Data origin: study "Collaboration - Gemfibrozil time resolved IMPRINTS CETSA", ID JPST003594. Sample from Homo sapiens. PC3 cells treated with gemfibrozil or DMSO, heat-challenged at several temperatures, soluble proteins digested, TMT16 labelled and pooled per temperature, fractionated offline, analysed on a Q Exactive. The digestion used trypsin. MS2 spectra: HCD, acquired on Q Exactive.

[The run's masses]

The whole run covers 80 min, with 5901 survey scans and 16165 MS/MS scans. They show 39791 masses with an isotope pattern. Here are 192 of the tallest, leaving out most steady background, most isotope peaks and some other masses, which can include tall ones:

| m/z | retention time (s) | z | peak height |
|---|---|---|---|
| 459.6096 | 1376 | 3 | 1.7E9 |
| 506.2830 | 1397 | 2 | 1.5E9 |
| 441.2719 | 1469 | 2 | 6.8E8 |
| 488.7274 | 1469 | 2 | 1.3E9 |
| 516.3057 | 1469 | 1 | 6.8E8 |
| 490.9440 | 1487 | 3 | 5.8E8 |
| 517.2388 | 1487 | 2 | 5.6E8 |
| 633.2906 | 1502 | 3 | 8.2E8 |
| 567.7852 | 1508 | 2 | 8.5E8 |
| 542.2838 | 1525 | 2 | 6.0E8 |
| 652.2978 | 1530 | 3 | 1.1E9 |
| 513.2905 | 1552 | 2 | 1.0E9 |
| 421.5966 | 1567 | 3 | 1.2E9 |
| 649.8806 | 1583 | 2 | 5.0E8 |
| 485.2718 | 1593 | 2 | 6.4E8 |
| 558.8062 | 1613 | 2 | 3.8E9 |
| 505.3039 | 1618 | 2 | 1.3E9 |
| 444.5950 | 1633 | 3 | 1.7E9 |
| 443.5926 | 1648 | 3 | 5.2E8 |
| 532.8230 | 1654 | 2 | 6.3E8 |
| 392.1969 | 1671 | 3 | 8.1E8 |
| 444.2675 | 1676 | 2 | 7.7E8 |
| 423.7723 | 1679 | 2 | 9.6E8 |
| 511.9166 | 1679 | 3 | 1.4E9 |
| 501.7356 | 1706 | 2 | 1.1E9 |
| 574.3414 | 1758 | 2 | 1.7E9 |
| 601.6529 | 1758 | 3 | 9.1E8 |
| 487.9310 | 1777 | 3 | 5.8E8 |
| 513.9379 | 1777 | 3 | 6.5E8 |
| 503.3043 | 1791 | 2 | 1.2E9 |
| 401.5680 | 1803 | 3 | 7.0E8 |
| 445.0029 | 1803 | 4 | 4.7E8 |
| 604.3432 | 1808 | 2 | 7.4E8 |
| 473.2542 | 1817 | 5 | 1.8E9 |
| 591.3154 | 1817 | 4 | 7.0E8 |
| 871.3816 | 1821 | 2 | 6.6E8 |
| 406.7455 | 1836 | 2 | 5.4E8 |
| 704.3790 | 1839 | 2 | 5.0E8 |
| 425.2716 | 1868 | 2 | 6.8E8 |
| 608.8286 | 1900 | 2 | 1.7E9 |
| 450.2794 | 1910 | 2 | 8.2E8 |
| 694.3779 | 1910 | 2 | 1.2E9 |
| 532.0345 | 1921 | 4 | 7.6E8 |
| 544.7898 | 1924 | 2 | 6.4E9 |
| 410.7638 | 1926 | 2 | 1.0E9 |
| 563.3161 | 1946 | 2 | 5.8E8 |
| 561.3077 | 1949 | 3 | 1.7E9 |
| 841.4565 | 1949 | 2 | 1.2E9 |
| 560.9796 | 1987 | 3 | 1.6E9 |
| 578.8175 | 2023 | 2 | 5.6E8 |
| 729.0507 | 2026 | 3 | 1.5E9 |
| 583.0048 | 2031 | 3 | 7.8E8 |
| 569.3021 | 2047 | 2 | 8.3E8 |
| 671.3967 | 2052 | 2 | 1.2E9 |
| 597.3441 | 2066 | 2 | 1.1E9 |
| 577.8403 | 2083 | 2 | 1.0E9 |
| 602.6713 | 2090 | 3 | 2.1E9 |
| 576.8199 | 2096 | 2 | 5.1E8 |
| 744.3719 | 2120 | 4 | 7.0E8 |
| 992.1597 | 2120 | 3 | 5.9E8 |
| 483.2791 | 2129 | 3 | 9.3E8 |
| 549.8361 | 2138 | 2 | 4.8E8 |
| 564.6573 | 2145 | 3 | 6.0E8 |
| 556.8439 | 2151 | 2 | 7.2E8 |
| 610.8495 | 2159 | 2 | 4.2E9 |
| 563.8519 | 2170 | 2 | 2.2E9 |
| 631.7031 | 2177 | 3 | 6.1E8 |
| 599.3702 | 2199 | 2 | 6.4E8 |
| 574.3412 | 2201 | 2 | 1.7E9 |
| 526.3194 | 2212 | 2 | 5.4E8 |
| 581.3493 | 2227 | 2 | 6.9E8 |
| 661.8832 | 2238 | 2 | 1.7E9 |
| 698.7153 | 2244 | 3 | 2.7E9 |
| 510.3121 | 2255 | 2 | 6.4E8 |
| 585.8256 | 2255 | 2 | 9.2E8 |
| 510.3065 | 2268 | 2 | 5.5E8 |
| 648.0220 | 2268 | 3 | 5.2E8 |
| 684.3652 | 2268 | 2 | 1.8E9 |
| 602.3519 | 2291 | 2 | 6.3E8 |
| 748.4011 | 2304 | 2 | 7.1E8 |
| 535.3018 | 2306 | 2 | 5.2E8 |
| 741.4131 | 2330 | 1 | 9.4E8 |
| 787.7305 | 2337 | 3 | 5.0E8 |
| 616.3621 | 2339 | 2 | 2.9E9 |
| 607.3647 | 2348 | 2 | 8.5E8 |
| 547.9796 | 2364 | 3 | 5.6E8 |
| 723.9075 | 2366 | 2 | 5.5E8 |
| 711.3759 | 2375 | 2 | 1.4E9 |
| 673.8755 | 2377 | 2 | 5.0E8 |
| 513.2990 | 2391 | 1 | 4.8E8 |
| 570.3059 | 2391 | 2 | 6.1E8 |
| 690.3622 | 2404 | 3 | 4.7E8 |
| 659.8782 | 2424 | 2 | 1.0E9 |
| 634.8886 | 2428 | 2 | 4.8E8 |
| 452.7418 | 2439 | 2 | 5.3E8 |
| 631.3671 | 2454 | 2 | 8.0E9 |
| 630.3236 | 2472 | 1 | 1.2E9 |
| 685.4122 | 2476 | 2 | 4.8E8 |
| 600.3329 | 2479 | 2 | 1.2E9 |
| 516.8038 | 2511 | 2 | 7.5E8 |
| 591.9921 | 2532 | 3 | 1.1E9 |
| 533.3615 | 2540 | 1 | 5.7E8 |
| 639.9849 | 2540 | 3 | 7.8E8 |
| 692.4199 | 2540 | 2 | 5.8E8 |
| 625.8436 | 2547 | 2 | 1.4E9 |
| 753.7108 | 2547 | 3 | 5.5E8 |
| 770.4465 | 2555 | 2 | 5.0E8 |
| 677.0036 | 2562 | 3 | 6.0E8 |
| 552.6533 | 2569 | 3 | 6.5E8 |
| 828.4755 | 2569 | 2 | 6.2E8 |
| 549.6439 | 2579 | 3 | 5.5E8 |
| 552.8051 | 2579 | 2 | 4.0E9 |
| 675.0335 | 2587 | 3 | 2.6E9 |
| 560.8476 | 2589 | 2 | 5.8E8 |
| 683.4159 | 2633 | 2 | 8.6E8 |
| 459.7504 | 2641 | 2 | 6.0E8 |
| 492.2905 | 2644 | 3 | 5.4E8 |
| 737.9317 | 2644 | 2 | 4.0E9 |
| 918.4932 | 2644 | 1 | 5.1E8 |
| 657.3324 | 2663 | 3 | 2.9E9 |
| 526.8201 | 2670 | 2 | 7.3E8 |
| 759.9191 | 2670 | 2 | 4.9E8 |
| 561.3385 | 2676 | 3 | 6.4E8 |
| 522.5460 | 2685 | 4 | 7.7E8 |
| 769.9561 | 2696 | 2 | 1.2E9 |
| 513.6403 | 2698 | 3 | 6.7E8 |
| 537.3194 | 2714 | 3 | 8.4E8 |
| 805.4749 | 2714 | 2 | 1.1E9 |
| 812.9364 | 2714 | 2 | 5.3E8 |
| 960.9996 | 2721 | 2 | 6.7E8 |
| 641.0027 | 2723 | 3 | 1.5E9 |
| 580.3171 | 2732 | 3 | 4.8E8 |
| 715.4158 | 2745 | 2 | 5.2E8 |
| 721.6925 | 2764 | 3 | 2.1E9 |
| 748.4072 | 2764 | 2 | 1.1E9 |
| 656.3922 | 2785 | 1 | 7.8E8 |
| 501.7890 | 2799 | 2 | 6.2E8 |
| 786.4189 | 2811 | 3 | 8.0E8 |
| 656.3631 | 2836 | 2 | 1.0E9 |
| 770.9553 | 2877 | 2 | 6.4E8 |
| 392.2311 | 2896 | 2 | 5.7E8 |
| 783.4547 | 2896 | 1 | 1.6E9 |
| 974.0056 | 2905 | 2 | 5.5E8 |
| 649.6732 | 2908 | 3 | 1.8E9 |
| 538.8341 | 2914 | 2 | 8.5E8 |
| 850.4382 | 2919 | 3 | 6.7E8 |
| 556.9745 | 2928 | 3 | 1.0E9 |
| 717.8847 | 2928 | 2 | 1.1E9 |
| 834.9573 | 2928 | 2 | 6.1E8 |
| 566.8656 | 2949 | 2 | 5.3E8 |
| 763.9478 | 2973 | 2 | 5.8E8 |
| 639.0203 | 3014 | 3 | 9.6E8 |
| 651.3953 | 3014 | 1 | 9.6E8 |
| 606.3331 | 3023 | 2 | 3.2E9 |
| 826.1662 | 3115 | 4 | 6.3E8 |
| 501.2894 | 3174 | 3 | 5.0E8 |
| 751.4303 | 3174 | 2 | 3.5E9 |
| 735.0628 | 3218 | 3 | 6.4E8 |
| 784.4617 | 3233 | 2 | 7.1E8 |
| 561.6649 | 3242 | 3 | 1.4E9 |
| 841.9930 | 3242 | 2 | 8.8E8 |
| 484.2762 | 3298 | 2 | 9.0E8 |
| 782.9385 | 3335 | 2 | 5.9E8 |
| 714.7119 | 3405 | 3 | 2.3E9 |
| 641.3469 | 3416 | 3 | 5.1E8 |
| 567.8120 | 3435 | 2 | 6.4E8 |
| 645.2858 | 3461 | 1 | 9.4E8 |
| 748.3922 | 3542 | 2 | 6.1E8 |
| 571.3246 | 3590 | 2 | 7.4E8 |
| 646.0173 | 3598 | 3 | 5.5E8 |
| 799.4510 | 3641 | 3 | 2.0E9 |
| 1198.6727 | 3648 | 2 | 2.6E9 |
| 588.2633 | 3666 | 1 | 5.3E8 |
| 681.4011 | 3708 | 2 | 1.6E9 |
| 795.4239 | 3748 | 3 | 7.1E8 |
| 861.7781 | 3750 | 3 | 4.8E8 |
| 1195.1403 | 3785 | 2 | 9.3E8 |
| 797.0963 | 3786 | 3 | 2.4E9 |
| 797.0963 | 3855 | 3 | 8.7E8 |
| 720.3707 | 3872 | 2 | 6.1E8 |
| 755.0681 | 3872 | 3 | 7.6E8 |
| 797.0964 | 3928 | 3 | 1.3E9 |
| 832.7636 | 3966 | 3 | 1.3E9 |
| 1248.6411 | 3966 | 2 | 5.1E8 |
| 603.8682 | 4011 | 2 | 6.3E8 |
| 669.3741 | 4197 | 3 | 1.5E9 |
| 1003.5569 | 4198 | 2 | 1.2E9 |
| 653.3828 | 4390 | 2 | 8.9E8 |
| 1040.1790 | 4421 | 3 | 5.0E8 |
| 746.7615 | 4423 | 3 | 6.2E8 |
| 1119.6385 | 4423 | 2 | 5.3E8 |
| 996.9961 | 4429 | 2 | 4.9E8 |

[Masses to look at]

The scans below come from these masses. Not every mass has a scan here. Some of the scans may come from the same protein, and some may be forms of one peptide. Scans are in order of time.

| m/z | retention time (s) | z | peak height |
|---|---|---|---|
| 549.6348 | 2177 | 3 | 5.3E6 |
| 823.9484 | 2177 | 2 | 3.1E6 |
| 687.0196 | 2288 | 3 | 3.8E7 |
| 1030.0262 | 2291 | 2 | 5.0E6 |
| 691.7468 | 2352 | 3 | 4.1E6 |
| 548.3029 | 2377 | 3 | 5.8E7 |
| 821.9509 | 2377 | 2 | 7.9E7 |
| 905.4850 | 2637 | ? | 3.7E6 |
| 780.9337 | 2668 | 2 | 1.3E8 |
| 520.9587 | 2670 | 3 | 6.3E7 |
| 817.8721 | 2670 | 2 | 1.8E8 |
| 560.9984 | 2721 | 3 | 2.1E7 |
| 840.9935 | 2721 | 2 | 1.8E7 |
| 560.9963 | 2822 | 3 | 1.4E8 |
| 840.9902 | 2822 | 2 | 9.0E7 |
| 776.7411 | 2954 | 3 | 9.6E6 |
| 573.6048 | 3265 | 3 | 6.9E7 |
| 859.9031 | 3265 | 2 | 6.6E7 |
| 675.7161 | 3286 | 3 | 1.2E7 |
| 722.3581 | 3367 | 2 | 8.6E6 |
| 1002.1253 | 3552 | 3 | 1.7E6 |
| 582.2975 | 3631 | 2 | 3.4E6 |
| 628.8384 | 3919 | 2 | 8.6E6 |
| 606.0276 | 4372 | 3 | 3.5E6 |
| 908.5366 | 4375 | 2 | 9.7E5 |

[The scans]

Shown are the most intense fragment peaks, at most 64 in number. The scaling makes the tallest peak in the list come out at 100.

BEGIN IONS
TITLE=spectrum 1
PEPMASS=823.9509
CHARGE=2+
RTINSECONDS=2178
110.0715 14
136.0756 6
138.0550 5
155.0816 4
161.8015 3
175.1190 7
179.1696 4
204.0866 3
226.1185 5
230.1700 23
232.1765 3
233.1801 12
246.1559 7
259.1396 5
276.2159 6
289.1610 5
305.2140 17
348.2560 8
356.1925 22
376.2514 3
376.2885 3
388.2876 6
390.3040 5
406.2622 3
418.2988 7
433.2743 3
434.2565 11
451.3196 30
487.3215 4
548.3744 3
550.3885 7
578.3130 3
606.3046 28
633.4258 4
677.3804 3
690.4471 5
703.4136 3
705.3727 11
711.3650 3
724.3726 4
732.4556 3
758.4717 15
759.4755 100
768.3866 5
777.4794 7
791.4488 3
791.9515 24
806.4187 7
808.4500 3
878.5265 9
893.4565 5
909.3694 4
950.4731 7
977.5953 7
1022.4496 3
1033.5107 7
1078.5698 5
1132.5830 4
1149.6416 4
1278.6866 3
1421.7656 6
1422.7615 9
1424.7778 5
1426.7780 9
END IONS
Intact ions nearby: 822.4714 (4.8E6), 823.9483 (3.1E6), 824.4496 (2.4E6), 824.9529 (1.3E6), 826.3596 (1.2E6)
Candidates, best first:
1. (tmtpro)-EGDVTSGM(ox)VK(tmtpro) - almost certain
Protein: Zinc finger RNA-binding protein (ZFR, Q96KR1)
Ions assigned: {"305.21": "cleaved tag", "406.26": "a1", "434.26": "b1", "451.32": "y1", "550.39": "y2", "578.31": "a3", "606.30": "b3", "633.43": "y3-CH4SO", "677.38": "a4", "690.45": "y4-CH4SO", "705.37": "b4", "777.48": "y5-CH4SO", "791.95": "p-CH4SO²⁺", "806.42": "b5", "878.53": "y6-CH4SO", "893.46": "b6", "950.47": "b7", "977.60": "y7-CH4SO", "1033.51": "b8-CH4SO", "1132.58": "b9-CH4SO", "1149.64": "y9-CH4SO"}

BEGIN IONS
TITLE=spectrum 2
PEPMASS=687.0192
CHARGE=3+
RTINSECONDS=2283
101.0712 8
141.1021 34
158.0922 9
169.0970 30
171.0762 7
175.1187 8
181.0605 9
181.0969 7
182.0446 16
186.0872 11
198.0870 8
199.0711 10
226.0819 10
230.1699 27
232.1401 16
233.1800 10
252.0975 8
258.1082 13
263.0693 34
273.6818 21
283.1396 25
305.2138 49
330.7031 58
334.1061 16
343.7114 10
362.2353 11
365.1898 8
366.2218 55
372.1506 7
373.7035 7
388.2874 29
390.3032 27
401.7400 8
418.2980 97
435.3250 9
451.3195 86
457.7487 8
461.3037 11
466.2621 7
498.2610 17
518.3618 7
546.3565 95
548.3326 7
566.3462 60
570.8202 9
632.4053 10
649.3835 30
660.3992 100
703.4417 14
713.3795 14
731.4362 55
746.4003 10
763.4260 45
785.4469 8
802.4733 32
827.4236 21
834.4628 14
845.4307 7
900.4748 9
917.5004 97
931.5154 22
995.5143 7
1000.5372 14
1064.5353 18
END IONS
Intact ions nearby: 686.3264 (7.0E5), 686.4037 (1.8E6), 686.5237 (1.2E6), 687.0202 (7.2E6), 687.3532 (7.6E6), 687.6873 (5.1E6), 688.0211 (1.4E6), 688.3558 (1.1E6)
Candidates, best first:
1. (tmtpro)-LQNAADM(ox)PANM(ox)DK(tmtpro) - almost certain
Protein: Cytosolic purine 5'-nucleotidase (NT5C2, P49902)
Ions assigned: {"101.07": "imm Q", "141.10": "int(PA-CO)", "158.09": "int(NA-CO)", "169.10": "int(PA)", "186.09": "int(NA)", "258.11": "int(AAD)", "263.07": "int(DM(ox))", "283.14": "int(PAN)", "305.21": "cleaved tag", "334.11": "int(ADM(ox))", "372.15": "int(NAAD)", "390.30": "a1", "418.30": "b1", "451.32": "y1", "466.26": "y6-CH4SO²⁺", "498.26": "y6²⁺", "518.36": "a2", "546.36": "b2", "548.33": "y2-H2O", "566.35": "y2", "632.41": "a3", "649.38": "y3-CH4SO", "660.40": "b3", "703.44": "a4", "713.38": "y3", "731.44": "b4", "763.43": "y4-CH4SO", "785.45": "b5-NH3", "802.47": "b5", "827.42": "y4", "834.46": "y5-CH4SO", "900.47": "b6-NH3", "917.50": "b6", "931.52": "y6-CH4SO", "995.51": "y6", "1000.54": "b7-CH4SO", "1064.54": "b7"}

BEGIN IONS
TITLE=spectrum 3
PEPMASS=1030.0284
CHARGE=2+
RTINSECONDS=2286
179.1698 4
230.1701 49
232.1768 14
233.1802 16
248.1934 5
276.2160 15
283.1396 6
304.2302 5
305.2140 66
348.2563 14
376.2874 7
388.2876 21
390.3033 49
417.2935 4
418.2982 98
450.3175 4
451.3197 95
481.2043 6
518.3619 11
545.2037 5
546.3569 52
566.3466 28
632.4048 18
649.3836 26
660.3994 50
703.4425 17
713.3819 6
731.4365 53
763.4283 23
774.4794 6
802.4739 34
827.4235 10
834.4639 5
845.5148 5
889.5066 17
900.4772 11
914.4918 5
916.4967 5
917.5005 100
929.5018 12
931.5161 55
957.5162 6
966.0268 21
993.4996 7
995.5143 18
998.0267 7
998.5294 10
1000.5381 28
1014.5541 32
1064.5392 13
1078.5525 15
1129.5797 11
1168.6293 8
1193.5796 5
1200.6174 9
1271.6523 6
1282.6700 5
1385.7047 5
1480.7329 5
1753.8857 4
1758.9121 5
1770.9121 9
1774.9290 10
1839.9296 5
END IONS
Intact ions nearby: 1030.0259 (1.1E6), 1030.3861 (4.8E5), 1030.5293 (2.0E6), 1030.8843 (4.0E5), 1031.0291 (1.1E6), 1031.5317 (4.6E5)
Same neutral mass as scan 2, in a different charge state and at about the same time. Shared peaks include scan 2's b5, b6, b7, y1, y2, y3, y4 and y6.
Candidates, best first:
1. (tmtpro)-LQNAADM(ox)PANM(ox)DK(tmtpro) - almost certain
Protein: Cytosolic purine 5'-nucleotidase (NT5C2, P49902)
Ions assigned: {"283.14": "int(PAN)", "305.21": "cleaved tag", "390.30": "a1", "418.30": "b1", "451.32": "y1", "518.36": "a2", "545.20": "int(PANM(ox)D)", "546.36": "b2", "566.35": "y2", "632.40": "a3", "649.38": "y3-CH4SO", "660.40": "b3", "703.44": "a4", "713.38": "y3", "731.44": "b4", "763.43": "y4-CH4SO", "774.48": "a5", "802.47": "b5", "827.42": "y4", "834.46": "y5-CH4SO", "889.51": "a6", "900.48": "b6-NH3", "917.50": "b6", "931.52": "y6-CH4SO", "995.51": "y6", "998.03": "p-CH4SO²⁺", "998.53": "p-CH4SO²⁺ 13C", "1000.54": "b7-CH4SO", "1064.54": "b7", "1078.55": "y7-CH4SO", "1168.63": "b9-CH4SO", "1193.58": "y8-CH4SO", "1282.67": "b10-CH4SO"}

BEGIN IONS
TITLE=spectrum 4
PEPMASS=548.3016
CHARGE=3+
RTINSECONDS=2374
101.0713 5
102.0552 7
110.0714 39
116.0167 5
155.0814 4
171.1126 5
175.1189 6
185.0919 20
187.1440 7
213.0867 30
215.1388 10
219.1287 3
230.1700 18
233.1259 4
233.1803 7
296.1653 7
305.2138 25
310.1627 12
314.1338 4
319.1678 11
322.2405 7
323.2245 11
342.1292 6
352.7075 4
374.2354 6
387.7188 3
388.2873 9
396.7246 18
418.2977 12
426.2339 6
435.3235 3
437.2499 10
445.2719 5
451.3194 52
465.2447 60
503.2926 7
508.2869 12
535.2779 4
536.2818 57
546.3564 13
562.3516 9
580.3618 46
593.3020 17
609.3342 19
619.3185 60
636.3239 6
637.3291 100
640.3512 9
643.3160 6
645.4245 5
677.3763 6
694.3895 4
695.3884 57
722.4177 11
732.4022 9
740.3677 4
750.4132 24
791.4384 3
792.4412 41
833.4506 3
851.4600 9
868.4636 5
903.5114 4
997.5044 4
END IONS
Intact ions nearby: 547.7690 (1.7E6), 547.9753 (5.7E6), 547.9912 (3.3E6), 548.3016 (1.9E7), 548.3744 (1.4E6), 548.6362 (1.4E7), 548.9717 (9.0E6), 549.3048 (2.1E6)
Candidates, best first:
1. (tmtpro)-C(cam)ATITPDEK(tmtpro) - almost certain
Protein: Isocitrate dehydrogenase [NADP] cytoplasmic (IDH1, O75874)
Ions assigned: {"102.06": "imm E", "185.09": "int(PD-CO)", "187.14": "int(TI-CO)", "213.09": "int(PD)", "215.14": "int(TI)", "305.21": "cleaved tag", "314.13": "int(TPD)", "342.13": "int(PDE)", "387.72": "y4-H2O²⁺", "396.72": "y4²⁺", "437.25": "a1", "451.32": "y1", "465.24": "b1", "508.29": "a2", "536.28": "b2", "562.35": "y2-H2O", "580.36": "y2", "609.33": "a3", "619.32": "b3-H2O", "637.33": "b3", "677.38": "y3-H2O", "695.39": "y3", "722.42": "a4", "732.40": "b4-H2O", "750.41": "b4", "792.44": "y4", "833.45": "b5-H2O", "851.46": "b5"}
Likely interfering peptide: (tmtpro)-LQVEEVHQLSR [z=3] - y1 175.12, y4 503.29, b2 546.36, y5 640.35, b3 645.42, y7 868.46, b5 903.51, y8 997.50

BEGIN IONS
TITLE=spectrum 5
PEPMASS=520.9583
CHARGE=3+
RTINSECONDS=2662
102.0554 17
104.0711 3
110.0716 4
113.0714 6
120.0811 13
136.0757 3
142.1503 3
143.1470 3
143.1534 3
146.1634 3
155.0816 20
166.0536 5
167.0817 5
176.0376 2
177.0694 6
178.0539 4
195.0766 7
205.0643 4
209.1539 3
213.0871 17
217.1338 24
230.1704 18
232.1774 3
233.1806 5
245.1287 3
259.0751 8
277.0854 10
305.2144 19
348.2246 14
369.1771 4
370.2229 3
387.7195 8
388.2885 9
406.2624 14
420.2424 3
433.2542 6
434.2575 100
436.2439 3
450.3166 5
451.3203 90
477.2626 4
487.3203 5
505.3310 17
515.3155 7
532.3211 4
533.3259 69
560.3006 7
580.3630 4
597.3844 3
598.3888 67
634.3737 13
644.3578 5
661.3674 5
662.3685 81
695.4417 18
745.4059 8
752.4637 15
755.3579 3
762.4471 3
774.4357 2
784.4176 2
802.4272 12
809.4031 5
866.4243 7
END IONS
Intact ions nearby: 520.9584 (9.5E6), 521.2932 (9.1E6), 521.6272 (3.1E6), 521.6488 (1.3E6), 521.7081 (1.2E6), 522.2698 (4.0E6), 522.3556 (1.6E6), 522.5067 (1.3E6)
Candidates, best first:
1. (tmtpro)-EVEM(ox)GPFK(tmtpro) - almost certain
Protein: Cullin-associated NEDD8-dissociated protein 1 (CAND1, Q86VP6) (or a close relative)
Ions assigned: {"102.06": "imm E", "120.08": "imm F", "155.08": "int(GP)", "177.07": "int(M(ox)G-CO)", "205.06": "int(M(ox)G)", "217.13": "int(PF-CO)", "245.13": "int(PF)", "259.08": "int(EM(ox)-H2O)", "277.09": "int(EM(ox))", "305.21": "cleaved tag", "348.22": "y3²⁺", "406.26": "a1", "434.26": "b1", "451.32": "y1", "505.33": "a2", "515.32": "b2-H2O", "533.33": "b2", "598.39": "y2", "634.37": "a3", "644.36": "b3-H2O", "662.37": "b3", "695.44": "y3", "745.41": "b4-CH4SO", "752.46": "y4", "802.43": "b5-CH4SO", "809.40": "b4", "866.42": "b5"}

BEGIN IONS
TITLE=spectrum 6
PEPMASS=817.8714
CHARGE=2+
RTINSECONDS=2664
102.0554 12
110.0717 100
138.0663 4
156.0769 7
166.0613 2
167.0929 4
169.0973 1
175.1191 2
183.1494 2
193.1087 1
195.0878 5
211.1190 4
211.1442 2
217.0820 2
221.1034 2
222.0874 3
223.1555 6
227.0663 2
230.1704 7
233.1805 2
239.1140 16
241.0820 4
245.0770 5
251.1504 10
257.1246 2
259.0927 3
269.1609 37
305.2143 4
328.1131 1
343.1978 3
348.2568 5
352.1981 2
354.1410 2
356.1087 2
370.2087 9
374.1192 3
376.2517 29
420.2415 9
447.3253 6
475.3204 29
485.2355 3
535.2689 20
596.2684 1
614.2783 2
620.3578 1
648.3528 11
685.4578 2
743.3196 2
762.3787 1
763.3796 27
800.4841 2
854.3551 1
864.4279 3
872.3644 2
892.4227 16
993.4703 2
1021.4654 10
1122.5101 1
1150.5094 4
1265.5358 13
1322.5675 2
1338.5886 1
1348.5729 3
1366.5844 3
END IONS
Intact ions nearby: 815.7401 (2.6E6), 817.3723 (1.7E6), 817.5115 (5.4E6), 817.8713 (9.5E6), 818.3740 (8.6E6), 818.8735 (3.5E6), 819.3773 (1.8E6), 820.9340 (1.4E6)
Candidates, best first:
1. (tmtpro)-DDLDEEEDTHL - almost certain
Protein: Podocalyxin (PODXL, O00592)
Ions assigned: {"102.06": "imm E", "110.07": "imm H", "211.12": "int(TH-CO)", "217.08": "int(DT)", "221.10": "int(TH-H2O)", "227.07": "int(DE-H2O)", "239.11": "int(TH)", "241.08": "int(EE-H2O)", "245.08": "int(DE)", "251.15": "y2-H2O", "259.09": "int(EE)", "269.16": "y2", "305.21": "cleaved tag", "352.20": "y3-H2O", "354.14": "int(DTH)", "356.11": "int(DEE-H2O)", "370.21": "y3", "374.12": "int(DEE)", "420.24": "b1", "485.24": "y4", "535.27": "b2", "596.27": "y5-H2O", "614.28": "y5", "620.36": "a3", "648.35": "b3", "743.32": "y6", "763.38": "b4", "854.36": "y7-H2O", "864.43": "a5", "872.36": "y7", "892.42": "b5", "993.47": "a6", "1021.47": "b6", "1122.51": "a7", "1150.51": "b7", "1265.54": "b8", "1338.59": "a9", "1348.57": "b9-H2O", "1366.58": "b9"}

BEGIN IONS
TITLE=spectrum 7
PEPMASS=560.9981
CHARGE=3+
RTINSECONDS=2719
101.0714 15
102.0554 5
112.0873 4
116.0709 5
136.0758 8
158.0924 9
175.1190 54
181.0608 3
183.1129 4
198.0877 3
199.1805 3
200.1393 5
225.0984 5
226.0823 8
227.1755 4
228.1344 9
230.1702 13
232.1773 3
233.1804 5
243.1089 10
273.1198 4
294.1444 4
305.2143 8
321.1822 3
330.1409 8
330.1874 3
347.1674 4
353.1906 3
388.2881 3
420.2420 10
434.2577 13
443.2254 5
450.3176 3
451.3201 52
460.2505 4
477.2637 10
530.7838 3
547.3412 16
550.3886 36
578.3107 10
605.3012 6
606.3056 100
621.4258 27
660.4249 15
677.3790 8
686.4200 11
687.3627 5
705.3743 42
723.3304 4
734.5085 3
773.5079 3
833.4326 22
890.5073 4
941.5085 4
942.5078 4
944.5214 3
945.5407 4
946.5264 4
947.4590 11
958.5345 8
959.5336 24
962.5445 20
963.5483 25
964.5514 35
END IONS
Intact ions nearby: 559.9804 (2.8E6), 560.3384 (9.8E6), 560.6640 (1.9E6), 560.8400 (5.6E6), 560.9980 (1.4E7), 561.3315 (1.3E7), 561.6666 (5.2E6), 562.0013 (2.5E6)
Candidates, best first:
1. (tmtpro)-N(deam)GEVQNLAVK(tmtpro) - almost certain
Protein: Cullin-associated NEDD8-dissociated protein 1 (CAND1, Q86VP6) (or a close relative)
Ions assigned: {"101.07": "imm Q", "102.06": "imm E", "200.14": "int(VQ-CO)", "228.13": "int(VQ)", "243.11": "int(QN)", "305.21": "cleaved tag", "420.24": "b1", "451.32": "y1", "477.26": "b2", "550.39": "y2", "578.31": "a3", "606.31": "b3", "621.43": "y3", "677.38": "a4", "687.36": "b4-H2O", "705.37": "b4", "734.51": "y4", "833.43": "b5"}

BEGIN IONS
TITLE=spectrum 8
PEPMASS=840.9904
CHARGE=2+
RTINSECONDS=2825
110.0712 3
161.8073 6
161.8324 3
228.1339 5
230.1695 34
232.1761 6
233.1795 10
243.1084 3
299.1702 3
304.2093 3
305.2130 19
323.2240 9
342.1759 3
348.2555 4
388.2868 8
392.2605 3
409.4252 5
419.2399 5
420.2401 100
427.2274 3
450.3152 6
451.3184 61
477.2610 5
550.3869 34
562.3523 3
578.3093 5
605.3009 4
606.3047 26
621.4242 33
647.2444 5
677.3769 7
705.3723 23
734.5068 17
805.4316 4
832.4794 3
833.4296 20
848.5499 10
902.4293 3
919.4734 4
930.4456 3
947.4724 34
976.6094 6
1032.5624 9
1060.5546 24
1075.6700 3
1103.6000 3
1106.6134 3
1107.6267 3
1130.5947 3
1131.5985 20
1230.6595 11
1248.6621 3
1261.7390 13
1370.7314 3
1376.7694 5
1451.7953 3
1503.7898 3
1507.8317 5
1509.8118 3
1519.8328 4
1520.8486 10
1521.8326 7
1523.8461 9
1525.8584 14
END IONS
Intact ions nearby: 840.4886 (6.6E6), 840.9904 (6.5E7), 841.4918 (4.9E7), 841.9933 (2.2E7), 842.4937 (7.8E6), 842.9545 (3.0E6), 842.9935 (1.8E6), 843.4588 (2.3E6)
Same neutral mass as scan 7, in a different charge state, but 2 min later. Shared peaks include that scan's b2, b3, b4, b5, y1, y2, y3 and y4.
Candidates, best first:
1. (tmtpro)-N(deam)GEVQNLAVK(tmtpro) - almost certain
Protein: Cullin-associated NEDD8-dissociated protein 1 (CAND1, Q86VP6) (or a close relative)
Ions assigned: {"228.13": "int(VQ)", "243.11": "int(QN)", "299.17": "int(NLA)", "305.21": "cleaved tag", "342.18": "int(VQN)", "420.24": "b1", "427.23": "int(QNLA)", "451.32": "y1", "477.26": "b2", "550.39": "y2", "578.31": "a3", "606.30": "b3", "621.42": "y3", "677.38": "a4", "705.37": "b4", "734.51": "y4", "805.43": "a5", "832.48": "p-NH3²⁺", "833.43": "b5", "848.55": "y5", "919.47": "a6", "930.45": "b6-NH3", "947.47": "b6", "976.61": "y6", "1032.56": "a7", "1060.55": "b7", "1075.67": "y7", "1103.60": "a8", "1131.60": "b8", "1230.66": "b9", "1261.74": "y9"}

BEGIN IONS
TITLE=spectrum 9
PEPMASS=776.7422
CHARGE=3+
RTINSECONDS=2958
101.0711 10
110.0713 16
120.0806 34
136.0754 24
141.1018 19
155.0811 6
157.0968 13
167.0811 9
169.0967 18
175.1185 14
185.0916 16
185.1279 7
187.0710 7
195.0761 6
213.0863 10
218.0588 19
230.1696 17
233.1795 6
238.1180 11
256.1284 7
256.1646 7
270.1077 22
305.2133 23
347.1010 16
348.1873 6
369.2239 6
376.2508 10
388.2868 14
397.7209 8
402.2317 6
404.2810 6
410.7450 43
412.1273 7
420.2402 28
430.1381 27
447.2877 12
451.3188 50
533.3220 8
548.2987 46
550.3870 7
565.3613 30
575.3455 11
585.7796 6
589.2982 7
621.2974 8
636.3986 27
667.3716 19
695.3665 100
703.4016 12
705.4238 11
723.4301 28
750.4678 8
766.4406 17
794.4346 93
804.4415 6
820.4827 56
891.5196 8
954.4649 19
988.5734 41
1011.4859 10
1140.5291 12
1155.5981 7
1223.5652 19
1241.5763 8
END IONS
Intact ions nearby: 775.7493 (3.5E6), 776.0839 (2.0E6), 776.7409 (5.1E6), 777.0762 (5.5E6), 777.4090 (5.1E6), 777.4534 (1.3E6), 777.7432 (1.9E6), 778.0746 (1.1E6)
Candidates, best first:
1. (tmtpro)-DQFVC(cam)GETVPAPSANK(tmtpro) - almost certain
Protein: Diphthamide biosynthesis protein 3 (DPH3, Q96FX2)
Ions assigned: {"101.07": "imm Q", "120.08": "imm F", "141.10": "int(PA-CO)", "157.10": "int(PS-CO)", "167.08": "int(PS-H2O)", "169.10": "int(PA)", "185.09": "int(PS)", "187.07": "int(GE)", "218.06": "int(C(cam)G)", "238.12": "int(APS-H2O)", "256.13": "int(APS)", "305.21": "cleaved tag", "347.10": "int(C(cam)GE)", "402.23": "y5-NH3²⁺", "410.75": "y5²⁺", "420.24": "b1", "451.32": "y1", "548.30": "b2", "565.36": "y2", "636.40": "y3", "667.37": "a3", "695.37": "b3", "705.42": "y4-H2O", "723.43": "y4", "766.44": "a4", "794.43": "b4", "820.48": "y5", "891.52": "y6", "954.46": "b5", "988.57": "y7", "1011.49": "b6", "1140.53": "b7", "1223.57": "b8-H2O", "1241.58": "b8"}

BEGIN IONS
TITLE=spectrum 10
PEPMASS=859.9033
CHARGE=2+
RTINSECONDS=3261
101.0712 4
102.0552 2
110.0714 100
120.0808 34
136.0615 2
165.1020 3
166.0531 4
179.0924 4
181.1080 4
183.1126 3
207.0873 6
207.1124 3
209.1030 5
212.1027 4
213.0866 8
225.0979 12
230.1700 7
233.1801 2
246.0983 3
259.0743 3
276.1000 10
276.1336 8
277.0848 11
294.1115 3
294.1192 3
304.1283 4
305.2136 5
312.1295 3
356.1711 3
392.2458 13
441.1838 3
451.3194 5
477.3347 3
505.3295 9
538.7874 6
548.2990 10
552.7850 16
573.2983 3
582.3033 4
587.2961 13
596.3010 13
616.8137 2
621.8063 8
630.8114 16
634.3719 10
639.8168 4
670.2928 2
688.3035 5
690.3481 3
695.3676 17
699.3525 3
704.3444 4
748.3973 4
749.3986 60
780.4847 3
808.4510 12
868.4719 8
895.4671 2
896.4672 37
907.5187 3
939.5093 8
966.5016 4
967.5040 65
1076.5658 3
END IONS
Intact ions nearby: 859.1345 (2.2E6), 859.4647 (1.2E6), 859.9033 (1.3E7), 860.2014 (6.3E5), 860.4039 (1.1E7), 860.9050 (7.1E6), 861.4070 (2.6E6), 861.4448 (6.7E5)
Candidates, best first:
1. (tmtpro)-SIEDFAHSSFQM(ox) - almost certain
Protein: Isocitrate dehydrogenase [NADP] cytoplasmic (IDH1, O75874)
Ions assigned: {"101.07": "imm Q", "102.06": "imm E", "110.07": "imm H", "120.08": "imm F", "166.05": "y1", "181.11": "int(AH-CO)", "207.09": "int(HS-H2O)", "209.10": "int(AH)", "225.10": "int(HS)", "276.10": "y2-H2O", "276.13": "int(FQ)", "277.08": "y2-NH3", "294.11": "y2", "294.12": "int(HSS-H2O)", "305.21": "cleaved tag", "312.13": "int(HSS)", "356.17": "int(FAH)", "392.25": "b1", "441.18": "y3", "477.33": "a2", "505.33": "b2", "552.79": "b7²⁺", "587.30": "b8-H2O²⁺", "596.30": "b8²⁺", "630.81": "b9-H2O²⁺", "634.37": "b3", "639.82": "b9²⁺", "688.30": "y6-CH4SO", "704.34": "b10-H2O²⁺", "749.40": "b4", "868.47": "a5", "896.47": "b5", "939.51": "a6", "967.50": "b6"}

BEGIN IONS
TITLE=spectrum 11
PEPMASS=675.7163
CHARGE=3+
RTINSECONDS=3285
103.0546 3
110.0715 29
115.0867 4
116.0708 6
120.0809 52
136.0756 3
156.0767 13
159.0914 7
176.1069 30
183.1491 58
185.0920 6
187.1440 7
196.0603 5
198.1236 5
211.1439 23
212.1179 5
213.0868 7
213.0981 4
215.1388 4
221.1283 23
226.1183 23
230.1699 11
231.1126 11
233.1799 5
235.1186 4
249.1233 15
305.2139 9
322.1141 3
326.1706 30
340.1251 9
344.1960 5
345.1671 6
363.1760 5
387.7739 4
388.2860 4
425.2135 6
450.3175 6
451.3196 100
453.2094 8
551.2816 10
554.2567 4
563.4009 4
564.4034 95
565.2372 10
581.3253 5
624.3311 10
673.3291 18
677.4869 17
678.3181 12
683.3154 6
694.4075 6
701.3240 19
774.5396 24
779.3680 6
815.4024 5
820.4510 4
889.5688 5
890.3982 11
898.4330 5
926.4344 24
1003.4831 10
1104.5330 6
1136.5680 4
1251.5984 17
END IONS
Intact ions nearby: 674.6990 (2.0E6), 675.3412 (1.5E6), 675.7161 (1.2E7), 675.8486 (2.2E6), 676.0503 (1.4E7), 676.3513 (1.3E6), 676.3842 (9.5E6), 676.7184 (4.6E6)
Candidates, best first:
1. FTISDHPQPIDPLLK(tmtpro) - almost certain
Protein: Cullin-associated NEDD8-dissociated protein 1 (CAND1, Q86VP6)
Ions assigned: {"110.07": "imm H", "120.08": "imm F", "183.15": "int(PI-CO)", "185.09": "int(DP-CO)", "187.14": "int(TI-CO)", "198.12": "int(PQ-CO)", "211.14": "int(PI)", "213.09": "int(DP)", "215.14": "int(TI)", "221.13": "a2", "226.12": "int(PQ)", "231.11": "b2-H2O", "235.12": "int(HP)", "249.12": "b2", "305.21": "cleaved tag", "322.11": "int(SDH-H2O)", "326.17": "int(PID)", "340.13": "int(SDH)", "344.20": "b3-H2O", "363.18": "int(HPQ)", "387.77": "y4²⁺", "451.32": "y1", "453.21": "int(ISDH)", "551.28": "int(PQPID)", "564.40": "y2", "673.33": "a6", "677.49": "y3", "683.32": "b6-H2O", "701.32": "b6", "774.54": "y4", "889.57": "y5", "926.43": "b8", "1136.57": "b10", "1251.60": "b11"}

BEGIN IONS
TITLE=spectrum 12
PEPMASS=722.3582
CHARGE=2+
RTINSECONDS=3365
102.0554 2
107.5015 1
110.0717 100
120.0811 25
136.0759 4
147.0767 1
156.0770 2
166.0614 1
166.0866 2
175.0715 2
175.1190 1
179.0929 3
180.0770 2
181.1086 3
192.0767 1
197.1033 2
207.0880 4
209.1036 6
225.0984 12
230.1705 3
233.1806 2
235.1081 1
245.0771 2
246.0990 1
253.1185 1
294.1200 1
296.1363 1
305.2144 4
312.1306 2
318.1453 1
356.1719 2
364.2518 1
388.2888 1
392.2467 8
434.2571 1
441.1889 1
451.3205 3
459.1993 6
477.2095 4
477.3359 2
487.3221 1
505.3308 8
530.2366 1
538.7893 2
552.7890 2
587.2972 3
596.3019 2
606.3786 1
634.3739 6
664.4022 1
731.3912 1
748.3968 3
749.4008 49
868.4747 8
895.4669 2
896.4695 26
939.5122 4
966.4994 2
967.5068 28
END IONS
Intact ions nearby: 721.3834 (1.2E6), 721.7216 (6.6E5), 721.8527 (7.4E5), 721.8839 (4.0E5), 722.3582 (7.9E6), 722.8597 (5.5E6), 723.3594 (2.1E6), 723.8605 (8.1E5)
Compared with scan 10, the neutral mass is about 275.09 Da lighter. The peaks in common include that scan's b1, b2, b3, b4, b5, b6, b7²⁺ and b8²⁺.
Candidates, best first:
1. (tmtpro)-SIEDFAHSSF - almost certain
Protein: Isocitrate dehydrogenase [NADP] cytoplasmic (IDH1, O75874)
Ions assigned: {"102.06": "imm E", "110.07": "imm H", "120.08": "imm F", "147.08": "int(SS-CO)", "166.09": "y1", "175.07": "int(SS)", "181.11": "int(AH-CO)", "197.10": "int(HS-CO)", "207.09": "int(HS-H2O)", "209.10": "int(AH)", "225.10": "int(HS)", "235.11": "y2-H2O", "245.08": "int(ED)", "253.12": "y2", "294.12": "int(HSS-H2O)", "296.14": "int(AHS)", "305.21": "cleaved tag", "312.13": "int(HSS)", "356.17": "int(FAH)", "364.25": "a1", "392.25": "b1", "459.20": "y4-H2O", "477.21": "y4", "477.34": "a2", "487.32": "b2-H2O", "505.33": "b2", "530.24": "y5-H2O", "552.79": "b7²⁺", "587.30": "b8-H2O²⁺", "596.30": "b8²⁺", "606.38": "a3", "634.37": "b3", "731.39": "b4-H2O", "749.40": "b4", "868.47": "a5", "896.47": "b5", "939.51": "a6", "967.51": "b6"}

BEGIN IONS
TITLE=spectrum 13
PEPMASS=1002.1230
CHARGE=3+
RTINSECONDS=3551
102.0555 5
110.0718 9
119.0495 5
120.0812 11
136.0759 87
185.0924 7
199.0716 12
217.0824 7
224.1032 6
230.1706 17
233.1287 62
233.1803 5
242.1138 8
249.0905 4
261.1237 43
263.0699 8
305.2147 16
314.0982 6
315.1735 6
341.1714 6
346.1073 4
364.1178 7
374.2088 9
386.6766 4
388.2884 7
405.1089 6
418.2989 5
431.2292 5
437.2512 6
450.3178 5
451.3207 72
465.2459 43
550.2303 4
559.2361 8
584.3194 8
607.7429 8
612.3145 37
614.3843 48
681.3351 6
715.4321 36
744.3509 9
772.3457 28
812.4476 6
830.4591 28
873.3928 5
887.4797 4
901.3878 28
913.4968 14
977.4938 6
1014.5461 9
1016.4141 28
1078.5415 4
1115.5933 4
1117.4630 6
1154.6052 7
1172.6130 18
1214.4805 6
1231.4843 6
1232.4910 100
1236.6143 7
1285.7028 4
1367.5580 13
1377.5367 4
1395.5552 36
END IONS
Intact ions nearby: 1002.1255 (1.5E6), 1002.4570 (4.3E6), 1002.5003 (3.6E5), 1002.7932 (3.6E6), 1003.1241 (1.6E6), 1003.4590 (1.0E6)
Candidates, best first:
1. (tmtpro)-C(cam)FC(cam)EDTDYPYLGTTM(ox)DTYK(tmtpro) - almost certain
Protein: Transferrin receptor protein 1 (TFRC, P02786)
Ions assigned: {"102.06": "imm E", "120.08": "imm F", "136.08": "imm Y", "199.07": "int(DT-H2O)", "217.08": "int(DT)", "233.13": "int(YP-CO)", "249.09": "int(TM(ox))", "261.12": "int(YP)", "263.07": "int(M(ox)D)", "305.21": "cleaved tag", "346.11": "int(TM(ox)D-H2O)", "364.12": "int(TM(ox)D)", "374.21": "int(PYL)", "405.11": "int(C(cam)ED)", "431.23": "int(PYLG)", "437.25": "a1", "451.32": "y1", "465.25": "b1", "584.32": "a2", "612.31": "b2", "614.38": "y2", "715.43": "y3", "744.35": "a3", "772.35": "b3", "812.45": "y4-H2O", "830.46": "y4", "873.39": "a4", "901.39": "b4", "913.50": "y5-CH4SO", "977.49": "y5", "1014.55": "y6-CH4SO", "1016.41": "b5", "1078.54": "y6", "1115.59": "y7-CH4SO", "1117.46": "b6", "1172.61": "y8-CH4SO", "1214.48": "b7-H2O", "1232.49": "b7", "1236.61": "y8", "1285.70": "y9-CH4SO", "1367.56": "a8", "1377.54": "b8-H2O", "1395.56": "b8"}

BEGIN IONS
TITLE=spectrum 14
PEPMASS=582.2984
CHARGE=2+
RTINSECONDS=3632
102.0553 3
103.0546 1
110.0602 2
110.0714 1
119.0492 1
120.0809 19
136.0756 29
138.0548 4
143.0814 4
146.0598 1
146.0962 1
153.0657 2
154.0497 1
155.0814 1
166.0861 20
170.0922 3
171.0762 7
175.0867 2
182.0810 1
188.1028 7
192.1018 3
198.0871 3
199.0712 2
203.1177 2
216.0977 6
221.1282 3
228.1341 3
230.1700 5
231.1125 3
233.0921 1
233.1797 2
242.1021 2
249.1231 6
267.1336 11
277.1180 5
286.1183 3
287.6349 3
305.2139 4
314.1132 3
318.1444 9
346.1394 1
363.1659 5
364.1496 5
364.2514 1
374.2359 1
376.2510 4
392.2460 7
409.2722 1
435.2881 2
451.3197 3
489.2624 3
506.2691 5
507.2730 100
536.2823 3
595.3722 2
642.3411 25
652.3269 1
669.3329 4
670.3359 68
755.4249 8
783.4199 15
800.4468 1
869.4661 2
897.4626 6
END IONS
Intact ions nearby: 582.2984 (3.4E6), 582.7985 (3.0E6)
Candidates, best first:
1. (tmtpro)-SDYLNTF - almost certain
Protein: Isocitrate dehydrogenase [NADP] cytoplasmic (IDH1, O75874)
Ions assigned: {"120.08": "imm F", "136.08": "imm Y", "166.09": "y1", "188.10": "int(NT-CO)", "198.09": "int(NT-H2O)", "216.10": "int(NT)", "228.13": "int(LN)", "249.12": "y2-H2O", "267.13": "y2", "305.21": "cleaved tag", "363.17": "y3-H2O", "364.15": "y3-NH3", "364.25": "a1", "392.25": "b1", "489.26": "b2-H2O", "507.27": "b2", "642.34": "a3", "652.33": "b3-H2O", "670.34": "b3", "755.42": "a4", "783.42": "b4", "869.47": "a5", "897.46": "b5"}

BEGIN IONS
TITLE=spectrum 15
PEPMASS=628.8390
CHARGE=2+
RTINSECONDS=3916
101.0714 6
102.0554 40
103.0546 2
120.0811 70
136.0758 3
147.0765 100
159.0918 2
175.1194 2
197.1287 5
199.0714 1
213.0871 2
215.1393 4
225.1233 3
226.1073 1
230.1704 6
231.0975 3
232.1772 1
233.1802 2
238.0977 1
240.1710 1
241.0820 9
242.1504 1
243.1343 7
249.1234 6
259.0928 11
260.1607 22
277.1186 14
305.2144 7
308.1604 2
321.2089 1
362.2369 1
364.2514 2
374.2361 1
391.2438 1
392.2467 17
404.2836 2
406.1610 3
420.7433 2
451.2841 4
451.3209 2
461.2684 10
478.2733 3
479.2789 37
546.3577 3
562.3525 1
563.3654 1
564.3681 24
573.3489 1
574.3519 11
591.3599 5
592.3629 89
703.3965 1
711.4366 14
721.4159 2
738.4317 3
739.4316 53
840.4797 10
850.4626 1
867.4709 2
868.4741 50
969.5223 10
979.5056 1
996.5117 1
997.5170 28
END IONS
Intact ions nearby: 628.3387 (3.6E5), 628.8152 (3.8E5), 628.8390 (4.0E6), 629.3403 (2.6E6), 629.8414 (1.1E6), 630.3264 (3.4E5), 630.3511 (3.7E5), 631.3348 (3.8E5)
Candidates, best first:
1. (tmtpro)-SSLFEELQ - almost certain
Protein: Cytosolic purine 5'-nucleotidase (NT5C2, P49902)
Ions assigned: {"101.07": "imm Q", "102.06": "imm E", "120.08": "imm F", "147.08": "y1", "231.10": "int(EE-CO)", "241.08": "int(EE-H2O)", "242.15": "y2-H2O", "243.13": "y2-NH3", "249.12": "int(FE-CO)", "259.09": "int(EE)", "260.16": "y2", "277.12": "int(FE)", "305.21": "cleaved tag", "364.25": "a1", "392.25": "b1", "406.16": "int(FEE)", "451.28": "a2", "461.27": "b2-H2O", "479.28": "b2", "564.37": "a3", "574.35": "b3-H2O", "592.36": "b3", "711.44": "a4", "721.42": "b4-H2O", "739.43": "b4", "840.48": "a5", "850.46": "b5-H2O", "868.47": "b5", "969.52": "a6", "979.51": "b6-H2O", "997.52": "b6"}

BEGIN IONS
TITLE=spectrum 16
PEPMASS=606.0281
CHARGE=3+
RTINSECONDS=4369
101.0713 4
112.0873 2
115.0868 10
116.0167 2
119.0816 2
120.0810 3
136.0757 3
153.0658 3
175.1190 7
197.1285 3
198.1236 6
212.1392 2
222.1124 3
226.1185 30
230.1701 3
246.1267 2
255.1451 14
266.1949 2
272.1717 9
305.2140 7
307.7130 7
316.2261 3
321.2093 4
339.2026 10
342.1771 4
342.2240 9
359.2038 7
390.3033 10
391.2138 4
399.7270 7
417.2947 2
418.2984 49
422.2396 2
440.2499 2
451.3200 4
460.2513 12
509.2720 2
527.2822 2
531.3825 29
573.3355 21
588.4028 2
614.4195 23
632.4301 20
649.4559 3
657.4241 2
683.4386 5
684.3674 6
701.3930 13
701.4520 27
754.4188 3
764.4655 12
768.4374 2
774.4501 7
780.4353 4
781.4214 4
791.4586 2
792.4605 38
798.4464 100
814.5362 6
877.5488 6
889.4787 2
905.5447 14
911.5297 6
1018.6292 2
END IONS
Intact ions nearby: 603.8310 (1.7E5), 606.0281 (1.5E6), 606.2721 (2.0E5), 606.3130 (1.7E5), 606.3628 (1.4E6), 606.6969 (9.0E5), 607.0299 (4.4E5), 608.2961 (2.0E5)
Candidates, best first:
1. (tmtpro)-ILTC(cam)LLPQLTSPR - almost certain
Protein: Cullin-associated NEDD8-dissociated protein 1 (CAND1, Q86VP6)
Ions assigned: {"101.07": "imm Q", "112.09": "imm R-NH3", "175.12": "y1", "198.12": "int(PQ-CO)", "226.12": "int(PQ)", "255.15": "y2-NH3", "272.17": "y2", "305.21": "cleaved tag", "339.20": "int(LPQ)", "342.18": "y3-NH3", "359.20": "y3", "390.30": "a1", "391.21": "y7-NH3²⁺", "399.73": "y7²⁺", "418.30": "b1", "440.25": "int(PQLT)", "460.25": "y4", "527.28": "int(PQLTS)", "531.38": "b2", "573.34": "y5", "614.42": "b3-H2O", "632.43": "b3", "684.37": "y6-NH3", "701.39": "y6", "764.47": "a4", "774.45": "b4-H2O", "780.44": "y7-H2O", "781.42": "y7-NH3", "792.46": "b4", "798.45": "y7", "877.55": "a5", "905.54": "b5", "911.53": "y8", "1018.63": "b6"}

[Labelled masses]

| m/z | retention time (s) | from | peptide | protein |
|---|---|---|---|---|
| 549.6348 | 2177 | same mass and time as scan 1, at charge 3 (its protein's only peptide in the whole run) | (tmtpro)-EGDVTSGM(ox)VK(tmtpro) | ZFR (rests on one peptide) |
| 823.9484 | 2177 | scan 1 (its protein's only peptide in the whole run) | (tmtpro)-EGDVTSGM(ox)VK(tmtpro) | ZFR (rests on one peptide) |
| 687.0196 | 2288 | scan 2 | (tmtpro)-LQNAADM(ox)PANM(ox)DK(tmtpro) | NT5C2 |
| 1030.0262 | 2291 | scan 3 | (tmtpro)-LQNAADM(ox)PANM(ox)DK(tmtpro) | NT5C2 |
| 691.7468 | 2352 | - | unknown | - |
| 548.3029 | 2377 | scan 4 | (tmtpro)-C(cam)ATITPDEK(tmtpro) | IDH1 |
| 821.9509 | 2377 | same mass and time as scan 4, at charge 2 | (tmtpro)-C(cam)ATITPDEK(tmtpro) | IDH1 |
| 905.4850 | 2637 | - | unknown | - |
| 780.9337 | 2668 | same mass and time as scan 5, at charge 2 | (tmtpro)-EVEM(ox)GPFK(tmtpro) | CAND1 (or a close relative) |
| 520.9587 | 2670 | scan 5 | (tmtpro)-EVEM(ox)GPFK(tmtpro) | CAND1 (or a close relative) |
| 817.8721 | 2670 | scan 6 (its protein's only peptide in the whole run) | (tmtpro)-DDLDEEEDTHL | PODXL (rests on one peptide) |
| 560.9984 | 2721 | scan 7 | (tmtpro)-N(deam)GEVQNLAVK(tmtpro) | CAND1 (or a close relative) |
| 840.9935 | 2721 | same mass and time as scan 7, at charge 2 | (tmtpro)-N(deam)GEVQNLAVK(tmtpro) | CAND1 (or a close relative) |
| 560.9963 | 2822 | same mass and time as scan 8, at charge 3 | (tmtpro)-N(deam)GEVQNLAVK(tmtpro) | CAND1 (or a close relative) |
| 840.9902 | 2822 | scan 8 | (tmtpro)-N(deam)GEVQNLAVK(tmtpro) | CAND1 (or a close relative) |
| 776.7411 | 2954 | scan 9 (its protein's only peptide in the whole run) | (tmtpro)-DQFVC(cam)GETVPAPSANK(tmtpro) | DPH3 (rests on one peptide) |
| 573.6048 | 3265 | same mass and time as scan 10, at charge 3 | (tmtpro)-SIEDFAHSSFQM(ox) | IDH1 |
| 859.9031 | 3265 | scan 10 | (tmtpro)-SIEDFAHSSFQM(ox) | IDH1 |
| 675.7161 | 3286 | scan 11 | FTISDHPQPIDPLLK(tmtpro) | CAND1 |
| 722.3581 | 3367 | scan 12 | (tmtpro)-SIEDFAHSSF | IDH1 |
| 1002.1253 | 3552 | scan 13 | (tmtpro)-C(cam)FC(cam)EDTDYPYLGTTM(ox)DTYK(tmtpro) | TFRC |
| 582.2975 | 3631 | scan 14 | (tmtpro)-SDYLNTF | IDH1 |
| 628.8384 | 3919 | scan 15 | (tmtpro)-SSLFEELQ | NT5C2 |
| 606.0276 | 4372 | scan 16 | (tmtpro)-ILTC(cam)LLPQLTSPR | CAND1 |
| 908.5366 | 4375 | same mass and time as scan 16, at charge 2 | (tmtpro)-ILTC(cam)LLPQLTSPR | CAND1 |

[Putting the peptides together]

- Scans 2, 3 and 15: 2 peptides of Cytosolic purine 5'-nucleotidase (NT5C2, P49902). These scans cover residues 9-21 and 386-393 of its 561 residues.
- Scans 4, 10, 12 and 14: 4 peptides of Isocitrate dehydrogenase [NADP] cytoplasmic (IDH1, O75874). These scans cover residues 73-81, 188-199 and 389-395 of its 414 residues.
- Scans 5, 7, 8, 11 and 16: 4 peptides of Cullin-associated NEDD8-dissociated protein 1 (CAND1, Q86VP6). These scans cover residues 61-70, 176-188, 991-1005 and 1065-1072 of its 1230 residues. 2 of the peptides could also come from a close relative.